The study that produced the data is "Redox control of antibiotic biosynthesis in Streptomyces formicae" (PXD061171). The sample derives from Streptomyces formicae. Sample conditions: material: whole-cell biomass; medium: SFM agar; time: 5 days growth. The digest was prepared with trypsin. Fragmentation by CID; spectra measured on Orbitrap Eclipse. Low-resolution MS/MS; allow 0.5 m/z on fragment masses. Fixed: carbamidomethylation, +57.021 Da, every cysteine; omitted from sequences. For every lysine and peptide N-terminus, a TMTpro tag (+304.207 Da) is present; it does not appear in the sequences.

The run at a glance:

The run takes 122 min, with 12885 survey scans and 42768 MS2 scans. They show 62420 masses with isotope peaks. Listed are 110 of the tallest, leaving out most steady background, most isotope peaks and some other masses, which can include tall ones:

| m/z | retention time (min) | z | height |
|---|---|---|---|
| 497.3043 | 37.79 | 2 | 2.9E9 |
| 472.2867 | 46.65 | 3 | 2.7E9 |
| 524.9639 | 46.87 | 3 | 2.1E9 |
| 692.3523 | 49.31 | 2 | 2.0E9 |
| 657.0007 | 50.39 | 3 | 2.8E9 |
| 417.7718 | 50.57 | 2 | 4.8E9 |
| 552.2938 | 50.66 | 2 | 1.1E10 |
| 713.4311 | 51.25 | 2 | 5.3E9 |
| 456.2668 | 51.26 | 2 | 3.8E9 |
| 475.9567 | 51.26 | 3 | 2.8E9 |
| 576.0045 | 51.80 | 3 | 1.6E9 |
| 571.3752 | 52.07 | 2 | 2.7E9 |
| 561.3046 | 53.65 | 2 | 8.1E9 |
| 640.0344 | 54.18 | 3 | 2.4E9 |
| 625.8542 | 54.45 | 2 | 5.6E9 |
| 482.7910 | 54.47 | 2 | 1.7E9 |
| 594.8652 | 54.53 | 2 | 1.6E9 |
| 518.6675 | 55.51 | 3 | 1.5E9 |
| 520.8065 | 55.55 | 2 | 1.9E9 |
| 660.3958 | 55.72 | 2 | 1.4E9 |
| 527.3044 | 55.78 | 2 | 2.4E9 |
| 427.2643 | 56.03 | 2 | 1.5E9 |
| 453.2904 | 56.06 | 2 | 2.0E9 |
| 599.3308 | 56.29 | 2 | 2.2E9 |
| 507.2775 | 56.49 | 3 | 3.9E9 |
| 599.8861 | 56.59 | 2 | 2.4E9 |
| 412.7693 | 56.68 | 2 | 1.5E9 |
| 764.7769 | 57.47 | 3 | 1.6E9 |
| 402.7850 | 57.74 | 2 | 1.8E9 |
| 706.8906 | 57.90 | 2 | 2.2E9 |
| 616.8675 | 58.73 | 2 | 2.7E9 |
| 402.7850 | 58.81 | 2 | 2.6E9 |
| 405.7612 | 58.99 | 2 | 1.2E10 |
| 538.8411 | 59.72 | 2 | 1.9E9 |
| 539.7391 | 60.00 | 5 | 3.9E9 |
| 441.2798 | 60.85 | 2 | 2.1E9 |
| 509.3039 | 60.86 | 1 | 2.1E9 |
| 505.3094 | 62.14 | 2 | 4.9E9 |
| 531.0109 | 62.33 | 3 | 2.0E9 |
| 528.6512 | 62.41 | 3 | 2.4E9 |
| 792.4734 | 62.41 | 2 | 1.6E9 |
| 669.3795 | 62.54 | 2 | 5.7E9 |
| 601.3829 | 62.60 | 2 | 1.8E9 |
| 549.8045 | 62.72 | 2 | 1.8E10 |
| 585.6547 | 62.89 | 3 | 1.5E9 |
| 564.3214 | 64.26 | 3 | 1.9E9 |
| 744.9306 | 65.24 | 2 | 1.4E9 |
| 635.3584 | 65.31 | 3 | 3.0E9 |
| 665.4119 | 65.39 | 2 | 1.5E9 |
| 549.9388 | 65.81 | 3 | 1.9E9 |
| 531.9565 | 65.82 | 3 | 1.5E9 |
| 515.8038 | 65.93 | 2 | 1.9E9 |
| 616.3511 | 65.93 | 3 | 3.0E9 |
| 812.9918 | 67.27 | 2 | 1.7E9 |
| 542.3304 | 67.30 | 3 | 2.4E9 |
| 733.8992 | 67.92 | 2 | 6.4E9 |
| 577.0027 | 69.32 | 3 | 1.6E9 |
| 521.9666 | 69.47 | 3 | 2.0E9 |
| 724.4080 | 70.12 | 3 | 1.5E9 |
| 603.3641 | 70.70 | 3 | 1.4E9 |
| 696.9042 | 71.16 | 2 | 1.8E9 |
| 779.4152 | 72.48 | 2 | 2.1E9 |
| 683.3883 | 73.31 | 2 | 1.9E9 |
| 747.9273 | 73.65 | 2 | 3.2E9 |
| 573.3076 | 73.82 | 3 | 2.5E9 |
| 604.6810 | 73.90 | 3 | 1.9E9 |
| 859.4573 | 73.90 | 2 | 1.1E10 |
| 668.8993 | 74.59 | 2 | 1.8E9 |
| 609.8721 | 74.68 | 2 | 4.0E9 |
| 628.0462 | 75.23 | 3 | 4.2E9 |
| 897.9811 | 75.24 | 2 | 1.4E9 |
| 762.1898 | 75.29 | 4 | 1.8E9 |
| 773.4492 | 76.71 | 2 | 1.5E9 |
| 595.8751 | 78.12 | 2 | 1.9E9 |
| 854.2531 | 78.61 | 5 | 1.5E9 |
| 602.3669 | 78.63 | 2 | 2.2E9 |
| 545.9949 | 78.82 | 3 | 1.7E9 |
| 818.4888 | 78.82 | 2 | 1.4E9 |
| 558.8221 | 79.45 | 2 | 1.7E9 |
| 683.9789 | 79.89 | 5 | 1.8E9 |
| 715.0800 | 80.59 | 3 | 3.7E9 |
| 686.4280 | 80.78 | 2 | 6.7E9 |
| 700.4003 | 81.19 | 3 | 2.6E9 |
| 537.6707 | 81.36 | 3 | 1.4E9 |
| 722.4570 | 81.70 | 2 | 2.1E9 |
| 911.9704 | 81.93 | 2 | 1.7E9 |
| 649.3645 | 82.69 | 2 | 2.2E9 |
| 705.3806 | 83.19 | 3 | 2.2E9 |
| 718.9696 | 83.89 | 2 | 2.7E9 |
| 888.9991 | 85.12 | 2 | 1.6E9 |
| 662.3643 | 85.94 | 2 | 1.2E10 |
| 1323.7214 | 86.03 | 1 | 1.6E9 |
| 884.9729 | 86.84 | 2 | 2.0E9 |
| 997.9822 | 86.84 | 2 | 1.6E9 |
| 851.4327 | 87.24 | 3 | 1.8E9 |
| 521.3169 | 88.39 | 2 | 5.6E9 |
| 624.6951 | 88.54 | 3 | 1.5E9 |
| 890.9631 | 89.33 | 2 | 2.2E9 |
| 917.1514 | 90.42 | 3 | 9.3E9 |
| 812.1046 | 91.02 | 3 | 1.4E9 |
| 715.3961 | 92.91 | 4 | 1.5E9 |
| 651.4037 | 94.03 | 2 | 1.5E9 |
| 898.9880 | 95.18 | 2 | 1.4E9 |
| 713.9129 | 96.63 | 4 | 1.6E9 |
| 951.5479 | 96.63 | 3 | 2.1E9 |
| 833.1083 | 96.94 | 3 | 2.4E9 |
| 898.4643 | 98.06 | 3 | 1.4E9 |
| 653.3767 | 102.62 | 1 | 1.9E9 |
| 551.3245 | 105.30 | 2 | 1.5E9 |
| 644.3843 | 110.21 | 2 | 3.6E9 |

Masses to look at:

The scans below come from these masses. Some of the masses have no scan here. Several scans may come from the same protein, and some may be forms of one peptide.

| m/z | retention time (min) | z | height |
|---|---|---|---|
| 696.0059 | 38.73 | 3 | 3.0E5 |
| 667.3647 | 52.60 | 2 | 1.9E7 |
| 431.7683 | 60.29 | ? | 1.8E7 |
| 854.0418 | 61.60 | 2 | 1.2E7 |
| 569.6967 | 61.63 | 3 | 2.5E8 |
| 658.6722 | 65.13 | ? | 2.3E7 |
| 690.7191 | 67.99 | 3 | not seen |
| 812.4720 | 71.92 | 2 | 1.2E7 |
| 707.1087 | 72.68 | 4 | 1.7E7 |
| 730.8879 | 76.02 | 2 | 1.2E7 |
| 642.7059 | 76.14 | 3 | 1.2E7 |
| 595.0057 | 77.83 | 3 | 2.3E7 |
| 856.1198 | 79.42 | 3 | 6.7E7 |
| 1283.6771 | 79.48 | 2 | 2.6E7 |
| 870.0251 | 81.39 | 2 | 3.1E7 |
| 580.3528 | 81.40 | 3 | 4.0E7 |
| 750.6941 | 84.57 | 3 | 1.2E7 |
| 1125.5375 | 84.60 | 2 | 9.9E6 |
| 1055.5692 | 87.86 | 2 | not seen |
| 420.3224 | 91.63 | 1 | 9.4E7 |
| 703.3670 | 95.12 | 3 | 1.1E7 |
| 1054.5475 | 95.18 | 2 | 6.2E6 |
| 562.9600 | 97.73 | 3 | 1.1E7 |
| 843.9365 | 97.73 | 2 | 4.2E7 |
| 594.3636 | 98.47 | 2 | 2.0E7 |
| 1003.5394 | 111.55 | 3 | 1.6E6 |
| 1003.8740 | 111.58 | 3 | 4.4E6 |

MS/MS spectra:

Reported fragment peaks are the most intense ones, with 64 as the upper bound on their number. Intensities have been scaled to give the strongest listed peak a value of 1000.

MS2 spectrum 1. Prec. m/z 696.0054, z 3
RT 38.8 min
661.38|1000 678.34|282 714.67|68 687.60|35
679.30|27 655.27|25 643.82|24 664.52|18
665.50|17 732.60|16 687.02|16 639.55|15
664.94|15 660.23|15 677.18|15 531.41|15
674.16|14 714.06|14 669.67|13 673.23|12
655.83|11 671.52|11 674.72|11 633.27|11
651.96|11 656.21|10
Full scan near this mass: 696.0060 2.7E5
Matches: no confident match

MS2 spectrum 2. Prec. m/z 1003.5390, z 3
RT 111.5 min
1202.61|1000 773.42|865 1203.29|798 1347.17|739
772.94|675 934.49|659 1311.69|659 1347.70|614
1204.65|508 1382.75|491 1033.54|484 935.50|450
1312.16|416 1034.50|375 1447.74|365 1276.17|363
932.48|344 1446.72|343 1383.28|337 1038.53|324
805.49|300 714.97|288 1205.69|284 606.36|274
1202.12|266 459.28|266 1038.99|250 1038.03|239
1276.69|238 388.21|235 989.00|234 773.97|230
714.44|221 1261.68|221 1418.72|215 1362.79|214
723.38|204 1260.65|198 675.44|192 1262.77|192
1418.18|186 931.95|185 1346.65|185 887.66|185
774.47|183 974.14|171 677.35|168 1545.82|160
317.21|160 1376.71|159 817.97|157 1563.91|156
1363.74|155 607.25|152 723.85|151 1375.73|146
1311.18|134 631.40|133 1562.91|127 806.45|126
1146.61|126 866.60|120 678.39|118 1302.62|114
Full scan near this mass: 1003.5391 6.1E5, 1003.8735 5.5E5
Matches:
#1 TGLVVLDMAGTTVADGGLVEQAFAAAAR (prob. 99%)
Assignments: 1202.61 (b22^2+) | 773.42 (y16^2+) | 1347.17 (b25^2+) | 934.49 (y9) | 1311.69 (b24^2+) | 1204.65 (b9) | 1033.54 (y10) | 935.50 (y9 iso1) | 1034.50 (y10 iso1) | 1447.74 (y15 iso1) | 1276.17 (b23^2+) | 932.48 (b17^2+) | 1446.72 (y15) | 1038.53 (b19^2+) | 805.49 (y8) | 714.97 (y15-H2O^2+) | 1205.69 (b9 iso1) | 606.36 (y6) | 459.28 (y5) | 388.21 (y4) | 989.00 (b18^2+) | 1261.68 (b10) | 1362.79 (b11) | 1260.65 (y13) | 675.44 (b4) | 1262.77 (b10 iso1) | 1418.18 (b27^2+) | 887.66 (b6) | 677.35 (y7) | 1545.82 (y16) | 317.21 (y3) | 1363.74 (b11 iso1) | 723.85 (y15^2+) | 1375.73 (y14) | 1562.91 (b13) | 806.45 (y8 iso1) | 1146.61 (y11)

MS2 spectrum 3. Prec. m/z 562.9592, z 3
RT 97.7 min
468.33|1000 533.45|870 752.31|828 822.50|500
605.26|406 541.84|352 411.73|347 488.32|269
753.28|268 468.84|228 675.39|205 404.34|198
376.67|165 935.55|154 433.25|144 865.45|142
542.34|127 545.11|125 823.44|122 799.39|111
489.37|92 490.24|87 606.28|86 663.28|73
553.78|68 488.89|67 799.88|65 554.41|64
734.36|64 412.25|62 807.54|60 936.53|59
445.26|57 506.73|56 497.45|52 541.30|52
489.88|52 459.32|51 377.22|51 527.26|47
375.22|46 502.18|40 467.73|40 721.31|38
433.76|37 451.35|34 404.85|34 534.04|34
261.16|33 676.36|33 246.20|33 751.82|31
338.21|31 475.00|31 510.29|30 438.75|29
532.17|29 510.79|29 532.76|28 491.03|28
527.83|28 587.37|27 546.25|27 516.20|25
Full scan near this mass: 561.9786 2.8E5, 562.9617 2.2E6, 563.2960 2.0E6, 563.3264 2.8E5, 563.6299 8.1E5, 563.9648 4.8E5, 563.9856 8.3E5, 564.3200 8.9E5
Matches:
#1 ALADFLFDDERA (prob. 99%)
Assignments: 468.33 (b6^2+) | 752.31 (y6) | 822.50 (b5) | 605.26 (y5) | 541.84 (b7^2+) | 411.73 (b5^2+) | 753.28 (y6 iso1) | 675.39 (b4) | 376.67 (y6^2+) | 935.55 (b6) | 433.25 (y7^2+) | 865.45 (y7) | 823.44 (b5 iso1) | 799.39 (b11^2+) | 490.24 (y4) | 606.28 (y5 iso1) | 734.36 (y6-H2O) | 936.53 (b6 iso1) | 506.73 (y8^2+) | 375.22 (y3) | 676.36 (b4 iso1) | 246.20 (y2)

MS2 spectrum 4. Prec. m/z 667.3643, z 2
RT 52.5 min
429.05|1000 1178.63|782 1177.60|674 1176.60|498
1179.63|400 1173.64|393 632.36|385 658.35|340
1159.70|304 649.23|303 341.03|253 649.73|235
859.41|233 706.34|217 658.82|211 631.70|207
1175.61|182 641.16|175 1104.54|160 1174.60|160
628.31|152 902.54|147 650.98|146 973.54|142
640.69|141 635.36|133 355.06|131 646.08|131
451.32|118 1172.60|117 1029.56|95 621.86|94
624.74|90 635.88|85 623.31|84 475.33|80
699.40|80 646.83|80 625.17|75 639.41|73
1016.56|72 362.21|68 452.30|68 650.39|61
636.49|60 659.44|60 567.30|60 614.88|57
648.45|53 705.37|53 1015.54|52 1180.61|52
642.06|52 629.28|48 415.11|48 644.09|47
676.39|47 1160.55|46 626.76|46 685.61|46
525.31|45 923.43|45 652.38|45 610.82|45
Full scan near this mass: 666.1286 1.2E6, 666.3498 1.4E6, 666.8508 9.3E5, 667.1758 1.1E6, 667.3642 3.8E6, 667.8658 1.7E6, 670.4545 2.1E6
Matches:
#1 GLCAPVAGER (prob. 99%)
Assignments: 658.35 (p-H2O^2+) | 1159.70 (b9) | 859.41 (y8) | 706.34 (b4) | 628.31 (y6) | 902.54 (b6) | 973.54 (b7) | 635.36 (b3) | 475.33 (b2) | 699.40 (y7) | 362.21 (b1) | 629.28 (y6 iso1) | 415.11 (y4-NH3) | 1160.55 (b9 iso1)

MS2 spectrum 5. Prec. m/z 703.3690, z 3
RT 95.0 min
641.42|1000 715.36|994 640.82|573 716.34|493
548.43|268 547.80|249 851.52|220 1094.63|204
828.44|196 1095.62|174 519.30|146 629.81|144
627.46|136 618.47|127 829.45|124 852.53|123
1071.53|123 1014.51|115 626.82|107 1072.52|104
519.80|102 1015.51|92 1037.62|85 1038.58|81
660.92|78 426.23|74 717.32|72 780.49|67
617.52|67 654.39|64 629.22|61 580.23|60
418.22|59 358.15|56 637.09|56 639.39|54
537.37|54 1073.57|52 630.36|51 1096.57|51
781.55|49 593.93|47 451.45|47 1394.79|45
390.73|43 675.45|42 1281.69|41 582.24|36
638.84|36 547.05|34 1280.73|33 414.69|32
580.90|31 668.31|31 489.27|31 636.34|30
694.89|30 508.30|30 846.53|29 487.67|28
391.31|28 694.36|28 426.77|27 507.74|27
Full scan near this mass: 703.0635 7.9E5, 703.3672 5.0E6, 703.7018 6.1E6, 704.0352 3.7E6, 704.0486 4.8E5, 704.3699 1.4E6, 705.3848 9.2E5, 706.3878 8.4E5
Matches:
#1 QALYAWGWLPAEGADR (prob. 99%)
Assignments: 715.36 (y7) | 640.82 (b8^2+) | 716.34 (y7 iso1) | 547.80 (b7^2+) | 851.52 (b5) | 1094.63 (b7) | 828.44 (y8) | 1095.62 (b7 iso1) | 519.30 (b6^2+) | 618.47 (y6) | 829.45 (y8 iso1) | 852.53 (b5 iso1) | 1071.53 (y10) | 1014.51 (y9) | 1072.52 (y10 iso1) | 1015.51 (y9 iso1) | 1037.62 (b6) | 780.49 (b4) | 617.52 (b3) | 418.22 (y4) | 358.15 (y7^2+) | 1280.73 (b8) | 414.69 (y8^2+) | 507.74 (y9^2+)

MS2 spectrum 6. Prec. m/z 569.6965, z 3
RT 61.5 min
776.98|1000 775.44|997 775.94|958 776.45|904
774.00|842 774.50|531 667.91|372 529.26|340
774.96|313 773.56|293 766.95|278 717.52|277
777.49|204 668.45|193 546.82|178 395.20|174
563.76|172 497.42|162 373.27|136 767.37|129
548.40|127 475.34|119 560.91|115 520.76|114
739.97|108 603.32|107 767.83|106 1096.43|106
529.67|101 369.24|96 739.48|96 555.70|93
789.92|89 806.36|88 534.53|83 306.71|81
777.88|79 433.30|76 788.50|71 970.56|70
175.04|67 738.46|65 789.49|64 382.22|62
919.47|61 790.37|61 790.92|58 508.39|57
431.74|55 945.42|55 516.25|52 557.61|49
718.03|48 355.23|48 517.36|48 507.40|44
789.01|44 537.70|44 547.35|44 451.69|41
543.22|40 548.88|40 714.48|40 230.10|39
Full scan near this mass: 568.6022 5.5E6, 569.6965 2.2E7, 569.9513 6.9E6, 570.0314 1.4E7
Matches:
#1 KQQVLEVVR (prob. 90%)
Assignments: 667.91 (b6^2+) | 766.95 (b8^2+) | 717.52 (b7^2+) | 546.82 (b4^2+) | 563.76 (p-H2O^3+) | 497.42 (b3^2+) | 373.27 (y3) | 603.32 (b5^2+) | 369.24 (b1^2+) | 433.30 (b2^2+) | 970.56 (y8) | 175.04 (y1) | 355.23 (y3-H2O) | 714.48 (y6)

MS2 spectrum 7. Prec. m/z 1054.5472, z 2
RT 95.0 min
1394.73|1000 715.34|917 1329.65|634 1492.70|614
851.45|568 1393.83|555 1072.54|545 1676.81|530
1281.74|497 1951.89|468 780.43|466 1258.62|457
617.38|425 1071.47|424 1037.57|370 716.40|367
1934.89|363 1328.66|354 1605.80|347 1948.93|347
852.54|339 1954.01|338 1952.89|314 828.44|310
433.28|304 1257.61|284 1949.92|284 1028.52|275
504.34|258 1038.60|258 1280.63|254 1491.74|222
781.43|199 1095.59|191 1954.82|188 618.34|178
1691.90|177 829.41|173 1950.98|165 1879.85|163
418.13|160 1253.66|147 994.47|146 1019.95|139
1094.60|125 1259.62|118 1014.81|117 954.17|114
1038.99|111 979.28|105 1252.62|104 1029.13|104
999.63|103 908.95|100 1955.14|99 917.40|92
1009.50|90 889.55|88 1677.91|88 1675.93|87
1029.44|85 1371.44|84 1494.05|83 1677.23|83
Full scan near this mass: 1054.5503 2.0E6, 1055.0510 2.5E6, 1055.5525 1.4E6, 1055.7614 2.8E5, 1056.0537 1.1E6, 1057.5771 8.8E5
The same neutral mass as scan 5, in a different charge state and at about the same time. The peaks in common include scan 5's b5, b6, b7, b8, y4, y7, y8 and y10.
Matches:
#1 QALYAWGWLPAEGADR (prob. 99%)
Assignments: 715.34 (y7) | 851.45 (b5) | 1393.83 (b9) | 780.43 (b4) | 617.38 (b3) | 1071.47 (y10) | 1037.57 (b6) | 716.40 (y7 iso1) | 1328.66 (y12) | 852.54 (b5 iso1) | 828.44 (y8) | 433.28 (b1) | 1257.61 (y11) | 504.34 (b2) | 1038.60 (b6 iso1) | 1280.63 (b8) | 1491.74 (y13) | 781.43 (b4 iso1) | 829.41 (y8 iso1) | 418.13 (y4) | 1094.60 (b7) | 1009.50 (a6) | 1675.93 (y15)

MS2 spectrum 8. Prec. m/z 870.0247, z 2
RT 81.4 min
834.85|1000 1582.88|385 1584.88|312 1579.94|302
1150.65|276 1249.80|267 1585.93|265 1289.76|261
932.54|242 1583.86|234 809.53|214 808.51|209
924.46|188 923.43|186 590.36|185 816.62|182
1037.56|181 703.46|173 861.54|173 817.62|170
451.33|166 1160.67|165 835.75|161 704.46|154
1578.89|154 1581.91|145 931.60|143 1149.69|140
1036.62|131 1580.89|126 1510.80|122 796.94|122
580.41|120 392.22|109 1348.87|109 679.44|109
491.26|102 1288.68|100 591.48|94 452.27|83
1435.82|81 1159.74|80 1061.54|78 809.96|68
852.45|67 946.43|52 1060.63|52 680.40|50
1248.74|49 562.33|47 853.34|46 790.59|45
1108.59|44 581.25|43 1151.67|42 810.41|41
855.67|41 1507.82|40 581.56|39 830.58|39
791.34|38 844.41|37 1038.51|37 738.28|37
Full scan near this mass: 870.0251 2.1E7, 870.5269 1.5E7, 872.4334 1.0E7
Matches:
#1 SVVLLDEVEK (prob. 99%)
Assignments: 808.51 (y4) | 923.43 (y5) | 590.36 (b3) | 816.62 (b5) | 703.46 (b4) | 451.33 (y1) | 931.60 (b6) | 1149.69 (y7) | 1036.62 (y6) | 580.41 (y2) | 392.22 (b1) | 679.44 (y3) | 491.26 (b2) | 1288.68 (b9) | 591.48 (b3 iso1) | 1159.74 (b8) | 1060.63 (b7) | 680.40 (y3 iso1) | 1248.74 (y8) | 790.59 (y4-H2O) | 581.25 (y2 iso1)

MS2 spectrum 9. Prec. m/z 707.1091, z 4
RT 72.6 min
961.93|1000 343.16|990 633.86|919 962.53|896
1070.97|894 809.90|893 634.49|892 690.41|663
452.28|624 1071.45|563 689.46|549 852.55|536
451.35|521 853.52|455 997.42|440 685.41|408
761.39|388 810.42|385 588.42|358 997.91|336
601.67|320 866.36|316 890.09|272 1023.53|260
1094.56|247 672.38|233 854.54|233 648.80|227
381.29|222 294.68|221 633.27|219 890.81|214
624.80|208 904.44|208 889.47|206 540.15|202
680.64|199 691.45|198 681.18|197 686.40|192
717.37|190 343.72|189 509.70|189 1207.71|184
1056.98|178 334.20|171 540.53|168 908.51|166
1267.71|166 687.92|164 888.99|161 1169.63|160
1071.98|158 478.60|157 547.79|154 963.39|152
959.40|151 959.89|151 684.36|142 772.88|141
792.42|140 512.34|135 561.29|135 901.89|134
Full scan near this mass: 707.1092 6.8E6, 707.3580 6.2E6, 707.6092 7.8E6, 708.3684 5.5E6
Matches:
#1 GQAEAFDAIGQHYDDAFPHK (prob. 99%)
Assignments: 961.93 (b15^2+) | 1070.97 (b17^2+) | 809.90 (y11^2+) | 690.41 (b4) | 452.28 (y5^2+) | 451.35 (y1) | 997.42 (b16^2+) | 685.41 (y3) | 761.39 (b5) | 588.42 (y2) | 601.67 (y13^3+) | 866.36 (y12^2+) | 1023.53 (b7) | 1094.56 (b8) | 672.38 (b4-H2O) | 294.68 (y2^2+) | 904.44 (b14^2+) | 691.45 (b4 iso1) | 686.40 (y3 iso1) | 717.37 (y9^2+) | 1207.71 (b9) | 540.53 (y11^3+) | 908.51 (b6) | 687.92 (b11-H2O^2+) | 959.40 (y14^2+) | 561.29 (b3) | 901.89 (y13^2+)

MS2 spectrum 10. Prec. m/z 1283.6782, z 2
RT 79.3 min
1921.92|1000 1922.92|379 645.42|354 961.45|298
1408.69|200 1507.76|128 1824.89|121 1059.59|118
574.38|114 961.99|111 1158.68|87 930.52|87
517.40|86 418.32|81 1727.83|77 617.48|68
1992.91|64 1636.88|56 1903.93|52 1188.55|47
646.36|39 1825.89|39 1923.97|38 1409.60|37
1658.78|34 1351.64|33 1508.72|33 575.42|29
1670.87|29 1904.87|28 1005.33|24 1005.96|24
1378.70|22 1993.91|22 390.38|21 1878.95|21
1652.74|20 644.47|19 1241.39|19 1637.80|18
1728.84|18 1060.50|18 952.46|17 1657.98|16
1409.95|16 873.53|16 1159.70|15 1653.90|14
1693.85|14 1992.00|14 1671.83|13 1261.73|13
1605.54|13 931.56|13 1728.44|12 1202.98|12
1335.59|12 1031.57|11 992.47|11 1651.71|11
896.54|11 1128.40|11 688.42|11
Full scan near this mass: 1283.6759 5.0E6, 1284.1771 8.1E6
Matches:
#1 LVGAPPGYVGYEEGGQLTEAVR (prob. 99%)
Assignments: 1921.92 (y18) | 1922.92 (y18 iso1) | 645.42 (b4) | 961.45 (y18^2+) | 1408.69 (y13) | 1507.76 (y14) | 1824.89 (y17) | 1059.59 (y10 or b8) | 574.38 (b3) | 1158.68 (b9) | 930.52 (y9) | 517.40 (b2) | 418.32 (b1) | 1727.83 (y16) | 617.48 (a4) | 1992.91 (y19) | 1636.88 (b13) | 1903.93 (y18-H2O) | 1188.55 (y11) | 646.36 (b4 iso1) | 1825.89 (y17 iso1) | 1409.60 (y13 iso1) | 1351.64 (y12) | 1508.72 (y14 iso1) | 1670.87 (y15) | 1378.70 (b11) | 1993.91 (y19 iso1) | 390.38 (a1) | 1878.95 (b16) | 1652.74 (y15-H2O) | 1637.80 (b13 iso1) | 873.53 (y8) | 1159.70 (b9 iso1) | 1653.90 (y15-H2O iso1) | 1693.85 (b14) | 1992.00 (b17) | 1671.83 (y15 iso1) | 931.56 (y9 iso1) | 896.54 (b7) | 688.42 (y6)

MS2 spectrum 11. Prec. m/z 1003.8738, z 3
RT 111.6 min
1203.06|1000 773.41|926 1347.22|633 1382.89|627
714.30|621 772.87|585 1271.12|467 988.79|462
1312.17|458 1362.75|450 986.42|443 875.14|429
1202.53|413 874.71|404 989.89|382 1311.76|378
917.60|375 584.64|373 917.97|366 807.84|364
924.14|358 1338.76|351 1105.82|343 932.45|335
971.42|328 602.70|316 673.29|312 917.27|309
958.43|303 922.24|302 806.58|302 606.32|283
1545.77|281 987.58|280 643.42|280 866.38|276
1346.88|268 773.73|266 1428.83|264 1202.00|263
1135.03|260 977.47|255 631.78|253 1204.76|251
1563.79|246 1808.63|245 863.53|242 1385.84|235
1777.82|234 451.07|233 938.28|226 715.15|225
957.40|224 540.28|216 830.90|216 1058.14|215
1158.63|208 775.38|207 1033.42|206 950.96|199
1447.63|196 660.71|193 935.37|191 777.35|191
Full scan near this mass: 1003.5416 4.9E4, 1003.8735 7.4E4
Matches:
#1 TGLVVLDMAGTTVADGGLVEQAFAAAAR isolated at M+1 (prob. 80%)
#2 other (prob. 20%)
Assignments: 773.41 (y16^2+) | 988.79 (b18^2+) | 1362.75 (b11) | 875.14 (b15^2+) | 1202.53 (b22^2+) | 874.71 (y18^2+) | 932.45 (b17^2+) | 606.32 (y6) | 1545.77 (y16) | 1346.88 (b25^2+) | 1204.76 (b9) | 938.28 (y20^2+) | 1033.42 (y10)

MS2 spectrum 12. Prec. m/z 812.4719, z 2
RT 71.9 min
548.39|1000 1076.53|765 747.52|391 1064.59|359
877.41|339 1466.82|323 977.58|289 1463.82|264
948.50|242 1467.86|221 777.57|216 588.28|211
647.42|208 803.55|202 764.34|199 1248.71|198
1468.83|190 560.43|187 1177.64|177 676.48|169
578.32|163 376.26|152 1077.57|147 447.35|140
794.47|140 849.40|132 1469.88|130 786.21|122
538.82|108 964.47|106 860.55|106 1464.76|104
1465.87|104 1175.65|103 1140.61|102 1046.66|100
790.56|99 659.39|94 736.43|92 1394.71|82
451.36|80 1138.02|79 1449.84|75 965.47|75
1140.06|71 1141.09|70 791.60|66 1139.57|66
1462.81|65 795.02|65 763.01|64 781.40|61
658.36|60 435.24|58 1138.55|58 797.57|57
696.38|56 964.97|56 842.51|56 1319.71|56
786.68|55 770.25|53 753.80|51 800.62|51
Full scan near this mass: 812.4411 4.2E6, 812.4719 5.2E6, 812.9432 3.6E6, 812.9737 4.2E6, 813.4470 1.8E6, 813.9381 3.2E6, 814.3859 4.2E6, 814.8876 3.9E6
Matches: unknown

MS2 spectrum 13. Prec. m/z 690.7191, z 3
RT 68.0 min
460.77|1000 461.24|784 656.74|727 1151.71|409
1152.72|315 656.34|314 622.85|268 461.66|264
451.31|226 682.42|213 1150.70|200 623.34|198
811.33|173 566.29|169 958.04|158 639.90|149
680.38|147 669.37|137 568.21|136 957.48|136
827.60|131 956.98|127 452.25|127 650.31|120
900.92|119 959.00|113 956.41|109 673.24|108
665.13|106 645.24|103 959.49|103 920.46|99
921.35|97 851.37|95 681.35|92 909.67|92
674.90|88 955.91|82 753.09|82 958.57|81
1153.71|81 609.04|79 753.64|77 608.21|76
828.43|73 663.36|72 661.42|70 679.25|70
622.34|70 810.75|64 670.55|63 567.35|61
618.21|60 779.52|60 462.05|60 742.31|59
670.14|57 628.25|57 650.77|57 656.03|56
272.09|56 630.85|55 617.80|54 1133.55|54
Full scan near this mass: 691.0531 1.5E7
Matches:
#1 RENTDPLLFNDK (prob. 65%)
#2 other (prob. 35%)
Assignments: 460.77 (b5^2+) | 461.24 (b1) | 622.85 (b8^2+) | 451.31 (y1) | 1150.70 (y7) | 566.29 (y2) | 680.38 (y3) | 827.60 (y4) | 920.46 (b5) | 753.09 (b10^2+) | 828.43 (y4 iso1) | 663.36 (y3-NH3) | 810.75 (b11^2+) | 567.35 (y2 iso1)

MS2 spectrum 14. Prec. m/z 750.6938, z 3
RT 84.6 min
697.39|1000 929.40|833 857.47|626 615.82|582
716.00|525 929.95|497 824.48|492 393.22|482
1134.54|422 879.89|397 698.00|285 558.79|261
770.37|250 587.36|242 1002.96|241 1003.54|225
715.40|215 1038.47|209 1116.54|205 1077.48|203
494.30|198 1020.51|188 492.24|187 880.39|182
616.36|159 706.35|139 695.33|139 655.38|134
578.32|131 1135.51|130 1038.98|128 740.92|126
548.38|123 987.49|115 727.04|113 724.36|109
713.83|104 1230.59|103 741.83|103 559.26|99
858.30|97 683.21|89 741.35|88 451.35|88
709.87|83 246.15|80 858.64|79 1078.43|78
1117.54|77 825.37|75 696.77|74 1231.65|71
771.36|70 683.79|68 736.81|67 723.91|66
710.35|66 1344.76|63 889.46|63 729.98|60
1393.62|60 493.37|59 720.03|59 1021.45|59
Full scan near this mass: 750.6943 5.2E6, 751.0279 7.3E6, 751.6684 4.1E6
Matches:
#1 GSVFEYEGGYSDYVFAR (prob. 99%)
Assignments: 697.39 (b10^2+) | 929.40 (b14^2+) | 857.47 (y7) | 615.82 (b9^2+) | 824.48 (b5) | 393.22 (y3) | 1134.54 (y10) | 879.89 (b13^2+) | 558.79 (y10-H2O^2+ or b7^2+) | 770.37 (y6) | 587.36 (b8^2+) | 1002.96 (b15^2+) | 1038.47 (b16^2+) | 1116.54 (b7) | 1077.48 (y9) | 1020.51 (y8) | 492.24 (y4) | 695.33 (b4) | 655.38 (y5) | 578.32 (b8-H2O^2+) | 1135.51 (y10 iso1) | 740.92 (b11^2+) | 548.38 (b3) | 987.49 (b6) | 713.83 (y12^2+) | 1230.59 (b9) | 858.30 (y7 iso1) | 246.15 (y2) | 1078.43 (y9 iso1) | 825.37 (b5 iso1) | 1231.65 (b9 iso1) | 771.36 (y6 iso1) | 1393.62 (b10) | 493.37 (y4 iso1) | 1021.45 (y8 iso1)

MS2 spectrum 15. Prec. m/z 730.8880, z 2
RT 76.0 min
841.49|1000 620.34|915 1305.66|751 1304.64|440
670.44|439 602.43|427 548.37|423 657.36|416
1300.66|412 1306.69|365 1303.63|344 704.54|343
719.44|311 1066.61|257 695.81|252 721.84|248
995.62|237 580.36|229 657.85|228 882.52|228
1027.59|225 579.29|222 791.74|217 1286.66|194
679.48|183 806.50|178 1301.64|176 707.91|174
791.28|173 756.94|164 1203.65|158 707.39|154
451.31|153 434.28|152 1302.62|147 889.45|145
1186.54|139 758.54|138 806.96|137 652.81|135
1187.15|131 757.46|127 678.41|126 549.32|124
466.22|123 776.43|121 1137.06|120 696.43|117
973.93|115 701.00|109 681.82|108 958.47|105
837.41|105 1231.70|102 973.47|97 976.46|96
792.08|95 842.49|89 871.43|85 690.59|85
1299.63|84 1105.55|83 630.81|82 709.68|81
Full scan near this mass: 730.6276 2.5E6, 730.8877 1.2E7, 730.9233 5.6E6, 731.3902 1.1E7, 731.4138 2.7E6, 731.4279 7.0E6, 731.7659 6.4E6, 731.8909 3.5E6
Matches:
#1 EADGVLSFYR (prob. 98%)
Assignments: 841.49 (y7) | 620.34 (b3) | 602.43 (b3-H2O) | 721.84 (p-H2O^2+) | 1027.59 (y9) | 1286.66 (b9) | 434.28 (b1) | 889.45 (b6) | 776.43 (b5) | 958.47 (b7-H2O) | 976.46 (b7) | 842.49 (y7 iso1) | 871.43 (b6-H2O) | 1105.55 (b8-H2O)

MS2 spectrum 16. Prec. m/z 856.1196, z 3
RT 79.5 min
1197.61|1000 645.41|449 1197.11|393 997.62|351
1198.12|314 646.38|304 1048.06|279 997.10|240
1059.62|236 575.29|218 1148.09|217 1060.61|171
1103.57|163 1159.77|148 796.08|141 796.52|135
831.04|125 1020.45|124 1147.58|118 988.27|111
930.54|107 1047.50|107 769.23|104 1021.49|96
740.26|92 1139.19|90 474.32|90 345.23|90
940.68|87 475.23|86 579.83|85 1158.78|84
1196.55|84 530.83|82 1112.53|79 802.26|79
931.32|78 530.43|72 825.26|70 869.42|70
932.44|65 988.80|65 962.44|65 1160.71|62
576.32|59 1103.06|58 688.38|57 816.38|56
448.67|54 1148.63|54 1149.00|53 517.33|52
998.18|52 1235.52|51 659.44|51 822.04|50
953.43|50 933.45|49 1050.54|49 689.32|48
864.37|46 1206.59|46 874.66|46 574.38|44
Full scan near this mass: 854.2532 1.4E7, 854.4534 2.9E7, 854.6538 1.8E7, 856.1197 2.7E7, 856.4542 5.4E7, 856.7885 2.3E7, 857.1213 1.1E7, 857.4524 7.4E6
Same neutral mass as scan 10, in a different charge state and at about the same time. Recurring here: scan 10's b2, b3, b4, b9, y6 and y9.
Matches:
#1 LVGAPPGYVGYEEGGQLTEAVR (prob. 99%)
Assignments: 1197.61 (b10-H2O) | 645.41 (b4) | 1197.11 (b21^2+) | 997.10 (y19^2+) | 1059.62 (b8 or y10) | 575.29 (y5) | 1147.58 (b20^2+) | 930.54 (y9) | 1047.50 (b18^2+) | 474.32 (y4) | 345.23 (y3) | 579.83 (b9^2+) | 1158.78 (b9) | 576.32 (y5 iso1) | 688.38 (y6) | 816.38 (y7) | 517.33 (b2) | 864.37 (y16^2+) | 574.38 (b3)

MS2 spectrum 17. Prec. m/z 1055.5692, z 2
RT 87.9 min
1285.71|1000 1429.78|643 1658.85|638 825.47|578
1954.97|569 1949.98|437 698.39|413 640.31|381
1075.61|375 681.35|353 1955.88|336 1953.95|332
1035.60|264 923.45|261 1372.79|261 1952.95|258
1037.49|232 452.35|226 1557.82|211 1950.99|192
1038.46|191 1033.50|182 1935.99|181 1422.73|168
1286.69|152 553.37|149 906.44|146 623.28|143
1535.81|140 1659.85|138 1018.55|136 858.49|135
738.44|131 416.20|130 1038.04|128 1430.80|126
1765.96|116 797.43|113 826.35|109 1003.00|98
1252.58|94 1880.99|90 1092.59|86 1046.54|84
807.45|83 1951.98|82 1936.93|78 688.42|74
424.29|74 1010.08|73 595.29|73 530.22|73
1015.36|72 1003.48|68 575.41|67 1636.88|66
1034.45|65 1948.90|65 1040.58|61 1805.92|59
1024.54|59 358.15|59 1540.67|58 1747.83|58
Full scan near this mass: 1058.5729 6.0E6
Matches:
#1 FTQGSPLGCGLLTEAVR (prob. 99%)
Assignments: 1285.71 (y12) | 1429.78 (y14) | 1658.85 (y16) | 825.47 (b5) | 1075.61 (y10) | 681.35 (b3) | 1035.60 (b7) | 1372.79 (y13) | 452.35 (b1) | 1557.82 (y15) | 1935.99 (b16) | 1422.73 (b11) | 1286.69 (y12 iso1) | 553.37 (b2) | 1535.81 (b12) | 1659.85 (y16 iso1) | 1018.55 (y9 or b7-NH3) | 858.49 (y8) | 738.44 (b4) | 1430.80 (y14 iso1) | 1765.96 (b14) | 797.43 (a5) | 826.35 (b5 iso1) | 1252.58 (b9) | 1092.59 (b8) | 1046.54 (p-H2O^2+) | 807.45 (b5-H2O) | 1936.93 (b16 iso1) | 688.42 (y6) | 424.29 (a1) | 575.41 (y5) | 1636.88 (b13) | 1540.67 (y15-NH3) | 1747.83 (b14-H2O)

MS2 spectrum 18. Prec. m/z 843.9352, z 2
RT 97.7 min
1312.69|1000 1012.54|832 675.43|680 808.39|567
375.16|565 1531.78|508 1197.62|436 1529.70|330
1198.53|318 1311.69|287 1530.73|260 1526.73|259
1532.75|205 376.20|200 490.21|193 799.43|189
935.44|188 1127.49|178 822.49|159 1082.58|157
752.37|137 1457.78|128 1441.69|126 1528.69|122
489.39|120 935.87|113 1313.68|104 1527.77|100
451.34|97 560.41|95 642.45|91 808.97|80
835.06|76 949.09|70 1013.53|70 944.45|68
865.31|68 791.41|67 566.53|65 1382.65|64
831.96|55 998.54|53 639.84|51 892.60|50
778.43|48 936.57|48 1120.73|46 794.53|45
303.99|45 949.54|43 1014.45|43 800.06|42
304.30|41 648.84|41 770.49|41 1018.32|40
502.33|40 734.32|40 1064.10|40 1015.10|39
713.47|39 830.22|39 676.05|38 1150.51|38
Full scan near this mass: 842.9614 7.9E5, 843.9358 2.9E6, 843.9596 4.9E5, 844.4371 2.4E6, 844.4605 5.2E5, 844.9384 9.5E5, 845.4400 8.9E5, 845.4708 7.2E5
Same neutral mass as scan 3, in a different charge state and at about the same time. Shared peaks include that scan's b4, b5, b6, b11^2+, y3, y4, y6 and y7.
Matches:
#1 ALADFLFDDERA (prob. 99%)
Assignments: 1312.69 (b9) | 1012.54 (y8) | 675.43 (b4) | 375.16 (y3) | 1197.62 (b8) | 1198.53 (y10) | 1311.69 (y11) | 376.20 (b1) | 490.21 (y4) | 799.43 (b11^2+) | 935.44 (b6) | 1127.49 (y9) | 822.49 (b5) | 1082.58 (b7) | 752.37 (y6) | 1441.69 (b10) | 489.39 (b2) | 1313.68 (b9 iso1) | 560.41 (b3) | 835.06 (p-H2O^2+) | 1013.53 (y8 iso1) | 865.31 (y7) | 794.53 (a5) | 734.32 (y6-H2O)

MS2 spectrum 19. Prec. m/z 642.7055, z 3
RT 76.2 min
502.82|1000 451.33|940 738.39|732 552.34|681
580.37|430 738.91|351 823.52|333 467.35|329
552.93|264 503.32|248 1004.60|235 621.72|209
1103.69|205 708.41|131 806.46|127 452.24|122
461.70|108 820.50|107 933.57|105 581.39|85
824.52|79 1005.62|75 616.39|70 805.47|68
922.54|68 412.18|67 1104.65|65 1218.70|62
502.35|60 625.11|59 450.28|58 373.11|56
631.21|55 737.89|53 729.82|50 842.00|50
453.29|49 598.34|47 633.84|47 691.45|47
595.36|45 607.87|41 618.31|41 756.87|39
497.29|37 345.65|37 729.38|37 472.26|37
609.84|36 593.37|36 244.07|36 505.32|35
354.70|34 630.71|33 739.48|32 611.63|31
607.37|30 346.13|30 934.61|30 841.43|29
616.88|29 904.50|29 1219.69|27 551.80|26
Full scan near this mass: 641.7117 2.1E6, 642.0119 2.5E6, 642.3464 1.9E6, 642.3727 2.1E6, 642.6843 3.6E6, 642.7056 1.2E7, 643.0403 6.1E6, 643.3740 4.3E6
Matches:
#1 TVSLDLAVDQEK (prob. 99%)
Assignments: 502.82 (b7^2+) | 451.33 (y1) | 738.39 (b11^2+) | 552.34 (b8^2+) | 580.37 (y2) | 823.52 (y4) | 467.35 (b6^2+) | 1004.60 (b7) | 1103.69 (b8) | 708.41 (y3) | 806.46 (y4-NH3) | 452.24 (y1 iso1) | 461.70 (y5^2+) | 820.50 (b5) | 933.57 (b6) | 581.39 (y2 iso1) | 824.52 (y4 iso1) | 1005.62 (b7 iso1) | 805.47 (y4-H2O) | 922.54 (y5) | 1104.65 (b8 iso1) | 1218.70 (b9) | 691.45 (y3-NH3) | 497.29 (y6^2+) | 729.38 (b11-H2O^2+) | 609.84 (b9^2+) | 505.32 (b2) | 354.70 (y3^2+) | 934.61 (b6 iso1) | 904.50 (y5-H2O) | 1219.69 (b9 iso1)

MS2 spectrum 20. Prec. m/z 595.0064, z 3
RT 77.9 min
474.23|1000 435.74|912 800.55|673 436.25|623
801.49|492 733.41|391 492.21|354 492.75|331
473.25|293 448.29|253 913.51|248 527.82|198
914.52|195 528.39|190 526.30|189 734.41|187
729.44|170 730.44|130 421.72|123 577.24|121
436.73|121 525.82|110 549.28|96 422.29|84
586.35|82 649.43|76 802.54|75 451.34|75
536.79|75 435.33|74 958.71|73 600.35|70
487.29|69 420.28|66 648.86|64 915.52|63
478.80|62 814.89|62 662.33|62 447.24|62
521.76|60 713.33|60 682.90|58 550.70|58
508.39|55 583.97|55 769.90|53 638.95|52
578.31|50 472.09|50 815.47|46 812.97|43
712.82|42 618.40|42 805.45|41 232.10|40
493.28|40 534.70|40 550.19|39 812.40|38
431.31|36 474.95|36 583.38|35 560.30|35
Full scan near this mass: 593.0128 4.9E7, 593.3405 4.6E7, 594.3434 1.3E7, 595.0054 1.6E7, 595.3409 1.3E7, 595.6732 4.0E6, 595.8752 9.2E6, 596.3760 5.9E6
Matches:
#1 DELAHIAELQIAR (prob. 99%)
Assignments: 435.74 (b5^2+) | 800.55 (y7) | 733.41 (b4) | 492.21 (b6^2+) | 448.29 (y8-H2O^2+) | 913.51 (y8) | 527.82 (b7^2+) | 526.30 (y9^2+) | 734.41 (b4 iso1) | 729.44 (y6) | 549.28 (b2) | 600.35 (y5) | 487.29 (y4) | 420.28 (b1) | 648.86 (b9^2+) | 662.33 (b3) | 550.19 (b2 iso1)

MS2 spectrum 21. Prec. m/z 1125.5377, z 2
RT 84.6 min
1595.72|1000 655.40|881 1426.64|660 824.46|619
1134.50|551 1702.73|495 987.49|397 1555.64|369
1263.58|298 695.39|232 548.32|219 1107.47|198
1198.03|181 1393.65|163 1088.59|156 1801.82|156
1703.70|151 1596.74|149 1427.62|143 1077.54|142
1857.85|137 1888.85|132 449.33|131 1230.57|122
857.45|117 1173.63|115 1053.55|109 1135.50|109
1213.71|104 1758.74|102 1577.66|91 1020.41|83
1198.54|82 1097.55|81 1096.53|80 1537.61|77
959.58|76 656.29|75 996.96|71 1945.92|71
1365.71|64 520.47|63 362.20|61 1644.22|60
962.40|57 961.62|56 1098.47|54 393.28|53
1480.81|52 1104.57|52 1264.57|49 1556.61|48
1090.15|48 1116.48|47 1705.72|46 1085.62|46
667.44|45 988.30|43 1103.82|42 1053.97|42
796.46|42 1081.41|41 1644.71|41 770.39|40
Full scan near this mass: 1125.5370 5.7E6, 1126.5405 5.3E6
The same neutral mass as scan 14, in a different charge state and at about the same time. Recurring here: that scan's b10, y3, y5, y6, y7, y8, y9 and y10.
Matches:
#1 GSVFEYEGGYSDYVFAR (prob. 99%)
Assignments: 1595.72 (b12) | 655.40 (y5) | 1426.64 (y12) | 824.46 (b5) | 1134.50 (y10) | 1702.73 (y14) | 987.49 (b6) | 1555.64 (y13) | 1263.58 (y11) | 695.39 (b4) | 548.32 (b3) | 1393.65 (b10) | 1088.59 (a7) | 1801.82 (y15) | 1703.70 (y14 iso1) | 1596.74 (b12 iso1) | 1427.62 (y12 iso1) | 1077.54 (y9) | 1857.85 (b14) | 1888.85 (y16) | 449.33 (b2) | 1230.57 (b9) | 857.45 (y7) | 1173.63 (b8) | 1135.50 (y10 iso1) | 1758.74 (b13) | 1577.66 (b12-H2O) | 1020.41 (y8) | 1537.61 (y13-H2O) | 959.58 (a6) | 656.29 (y5 iso1) | 1365.71 (a10) | 520.47 (a3) | 362.20 (b1) | 393.28 (y3) | 1480.81 (b11) | 1264.57 (y11 iso1) | 1556.61 (y13 iso1) | 667.44 (a4) | 988.30 (b6 iso1) | 796.46 (a5) | 770.39 (y6)

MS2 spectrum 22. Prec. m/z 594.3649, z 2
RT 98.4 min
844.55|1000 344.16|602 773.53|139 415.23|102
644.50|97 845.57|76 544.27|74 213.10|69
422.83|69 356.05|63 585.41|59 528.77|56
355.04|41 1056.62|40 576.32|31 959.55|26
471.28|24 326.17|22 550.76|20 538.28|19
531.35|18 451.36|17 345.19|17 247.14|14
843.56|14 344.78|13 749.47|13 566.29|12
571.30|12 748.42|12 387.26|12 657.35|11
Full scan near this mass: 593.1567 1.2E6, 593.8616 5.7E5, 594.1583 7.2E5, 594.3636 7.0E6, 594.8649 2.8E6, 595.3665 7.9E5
Matches:
#1 LLIAEPDL (prob. 75%)
#2 LLIEAPDL (prob. 25%)
Assignments (best match): 844.55 (b5) | 344.16 (y3) | 644.50 (b3) | 845.57 (b5 iso1) | 544.27 (y5) | 585.41 (p-H2O^2+) | 1056.62 (b7) | 326.17 (y3-H2O) | 531.35 (b2) | 247.14 (y2)

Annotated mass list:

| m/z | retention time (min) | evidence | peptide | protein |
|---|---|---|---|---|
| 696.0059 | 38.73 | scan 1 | unknown | - |
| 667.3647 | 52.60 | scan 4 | GLCAPVAGER | AAA+ ATPase domain-containing protein (A0A291QJ01) |
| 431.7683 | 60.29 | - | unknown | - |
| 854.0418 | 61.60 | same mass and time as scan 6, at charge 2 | KQQVLEVVR | clpB |
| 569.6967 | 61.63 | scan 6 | KQQVLEVVR | clpB |
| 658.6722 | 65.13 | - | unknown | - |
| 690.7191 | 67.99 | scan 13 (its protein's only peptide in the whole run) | RENTDPLLFNDK (uncertain) | Esterase/lipase/thioesterase (A0A291QJ27), if the peptide is right (rests on one peptide) |
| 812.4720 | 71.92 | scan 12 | unknown | - |
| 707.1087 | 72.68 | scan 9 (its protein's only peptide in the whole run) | GQAEAFDAIGQHYDDAFPHK | Putative methyltransferase (A0A291QFD0) (rests on one peptide) |
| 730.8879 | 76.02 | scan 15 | EADGVLSFYR | AAA+ ATPase domain-containing protein (A0A291QJ01) |
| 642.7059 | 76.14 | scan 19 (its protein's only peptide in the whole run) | TVSLDLAVDQEK | Lipoprotein (A0A291QI75) (rests on one peptide) |
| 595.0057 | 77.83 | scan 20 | DELAHIAELQIAR | clpB |
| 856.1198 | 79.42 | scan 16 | LVGAPPGYVGYEEGGQLTEAVR | clpB |
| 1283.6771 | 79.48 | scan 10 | LVGAPPGYVGYEEGGQLTEAVR | clpB |
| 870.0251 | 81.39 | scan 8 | SVVLLDEVEK | clpB |
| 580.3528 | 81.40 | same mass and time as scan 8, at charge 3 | SVVLLDEVEK | clpB |
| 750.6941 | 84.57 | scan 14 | GSVFEYEGGYSDYVFAR | ATPase component of ABC transporter with duplicated ATPase domains (A0A291QA66) |
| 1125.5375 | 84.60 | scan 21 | GSVFEYEGGYSDYVFAR | ATPase component of ABC transporter with duplicated ATPase domains (A0A291QA66) |
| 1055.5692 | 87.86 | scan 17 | FTQGSPLGCGLLTEAVR | AAA+ ATPase domain-containing protein (A0A291QJ01) |
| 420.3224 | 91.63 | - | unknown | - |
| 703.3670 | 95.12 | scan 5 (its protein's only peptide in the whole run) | QALYAWGWLPAEGADR | Serine phosphatase RsbU, regulator of sigma subunit (A0A291Q8X7) (rests on one peptide) |
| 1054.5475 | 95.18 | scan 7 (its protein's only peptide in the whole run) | QALYAWGWLPAEGADR | Serine phosphatase RsbU, regulator of sigma subunit (A0A291Q8X7) (rests on one peptide) |
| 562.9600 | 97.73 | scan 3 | ALADFLFDDERA | clpB |
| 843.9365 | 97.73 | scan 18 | ALADFLFDDERA | clpB |
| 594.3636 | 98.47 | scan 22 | LLIAEPDL (uncertain) | ATPase component of ABC transporter with duplicated ATPase domains (A0A291QA66), if the peptide is right |
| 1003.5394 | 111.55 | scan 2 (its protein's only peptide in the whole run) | TGLVVLDMAGTTVADGGLVEQAFAAAAR | Phosphoglycolate phosphatase protein (A0A291Q8Y1) (rests on one peptide) |
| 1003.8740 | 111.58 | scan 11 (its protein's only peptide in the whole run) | TGLVVLDMAGTTVADGGLVEQAFAAAAR isolated at M+1 (uncertain) | Phosphoglycolate phosphatase protein (A0A291Q8Y1), if the peptide is right (rests on one peptide) |

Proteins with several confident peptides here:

- Scans 3, 6, 8, 10, 16, 18 and 20: 5 peptides of Chaperone protein ClpB (clpB, A0A291QCB4). These scans cover residues 623-634, 652-673, 678-687, 742-750 and 773-785 of its 867 residues.
- Scans 4, 15 and 17: 3 peptides of AAA+ ATPase domain-containing protein (KY5_6468c, A0A291QJ01). These scans cover residues 102-111, 201-210 and 379-395 of its 683 residues.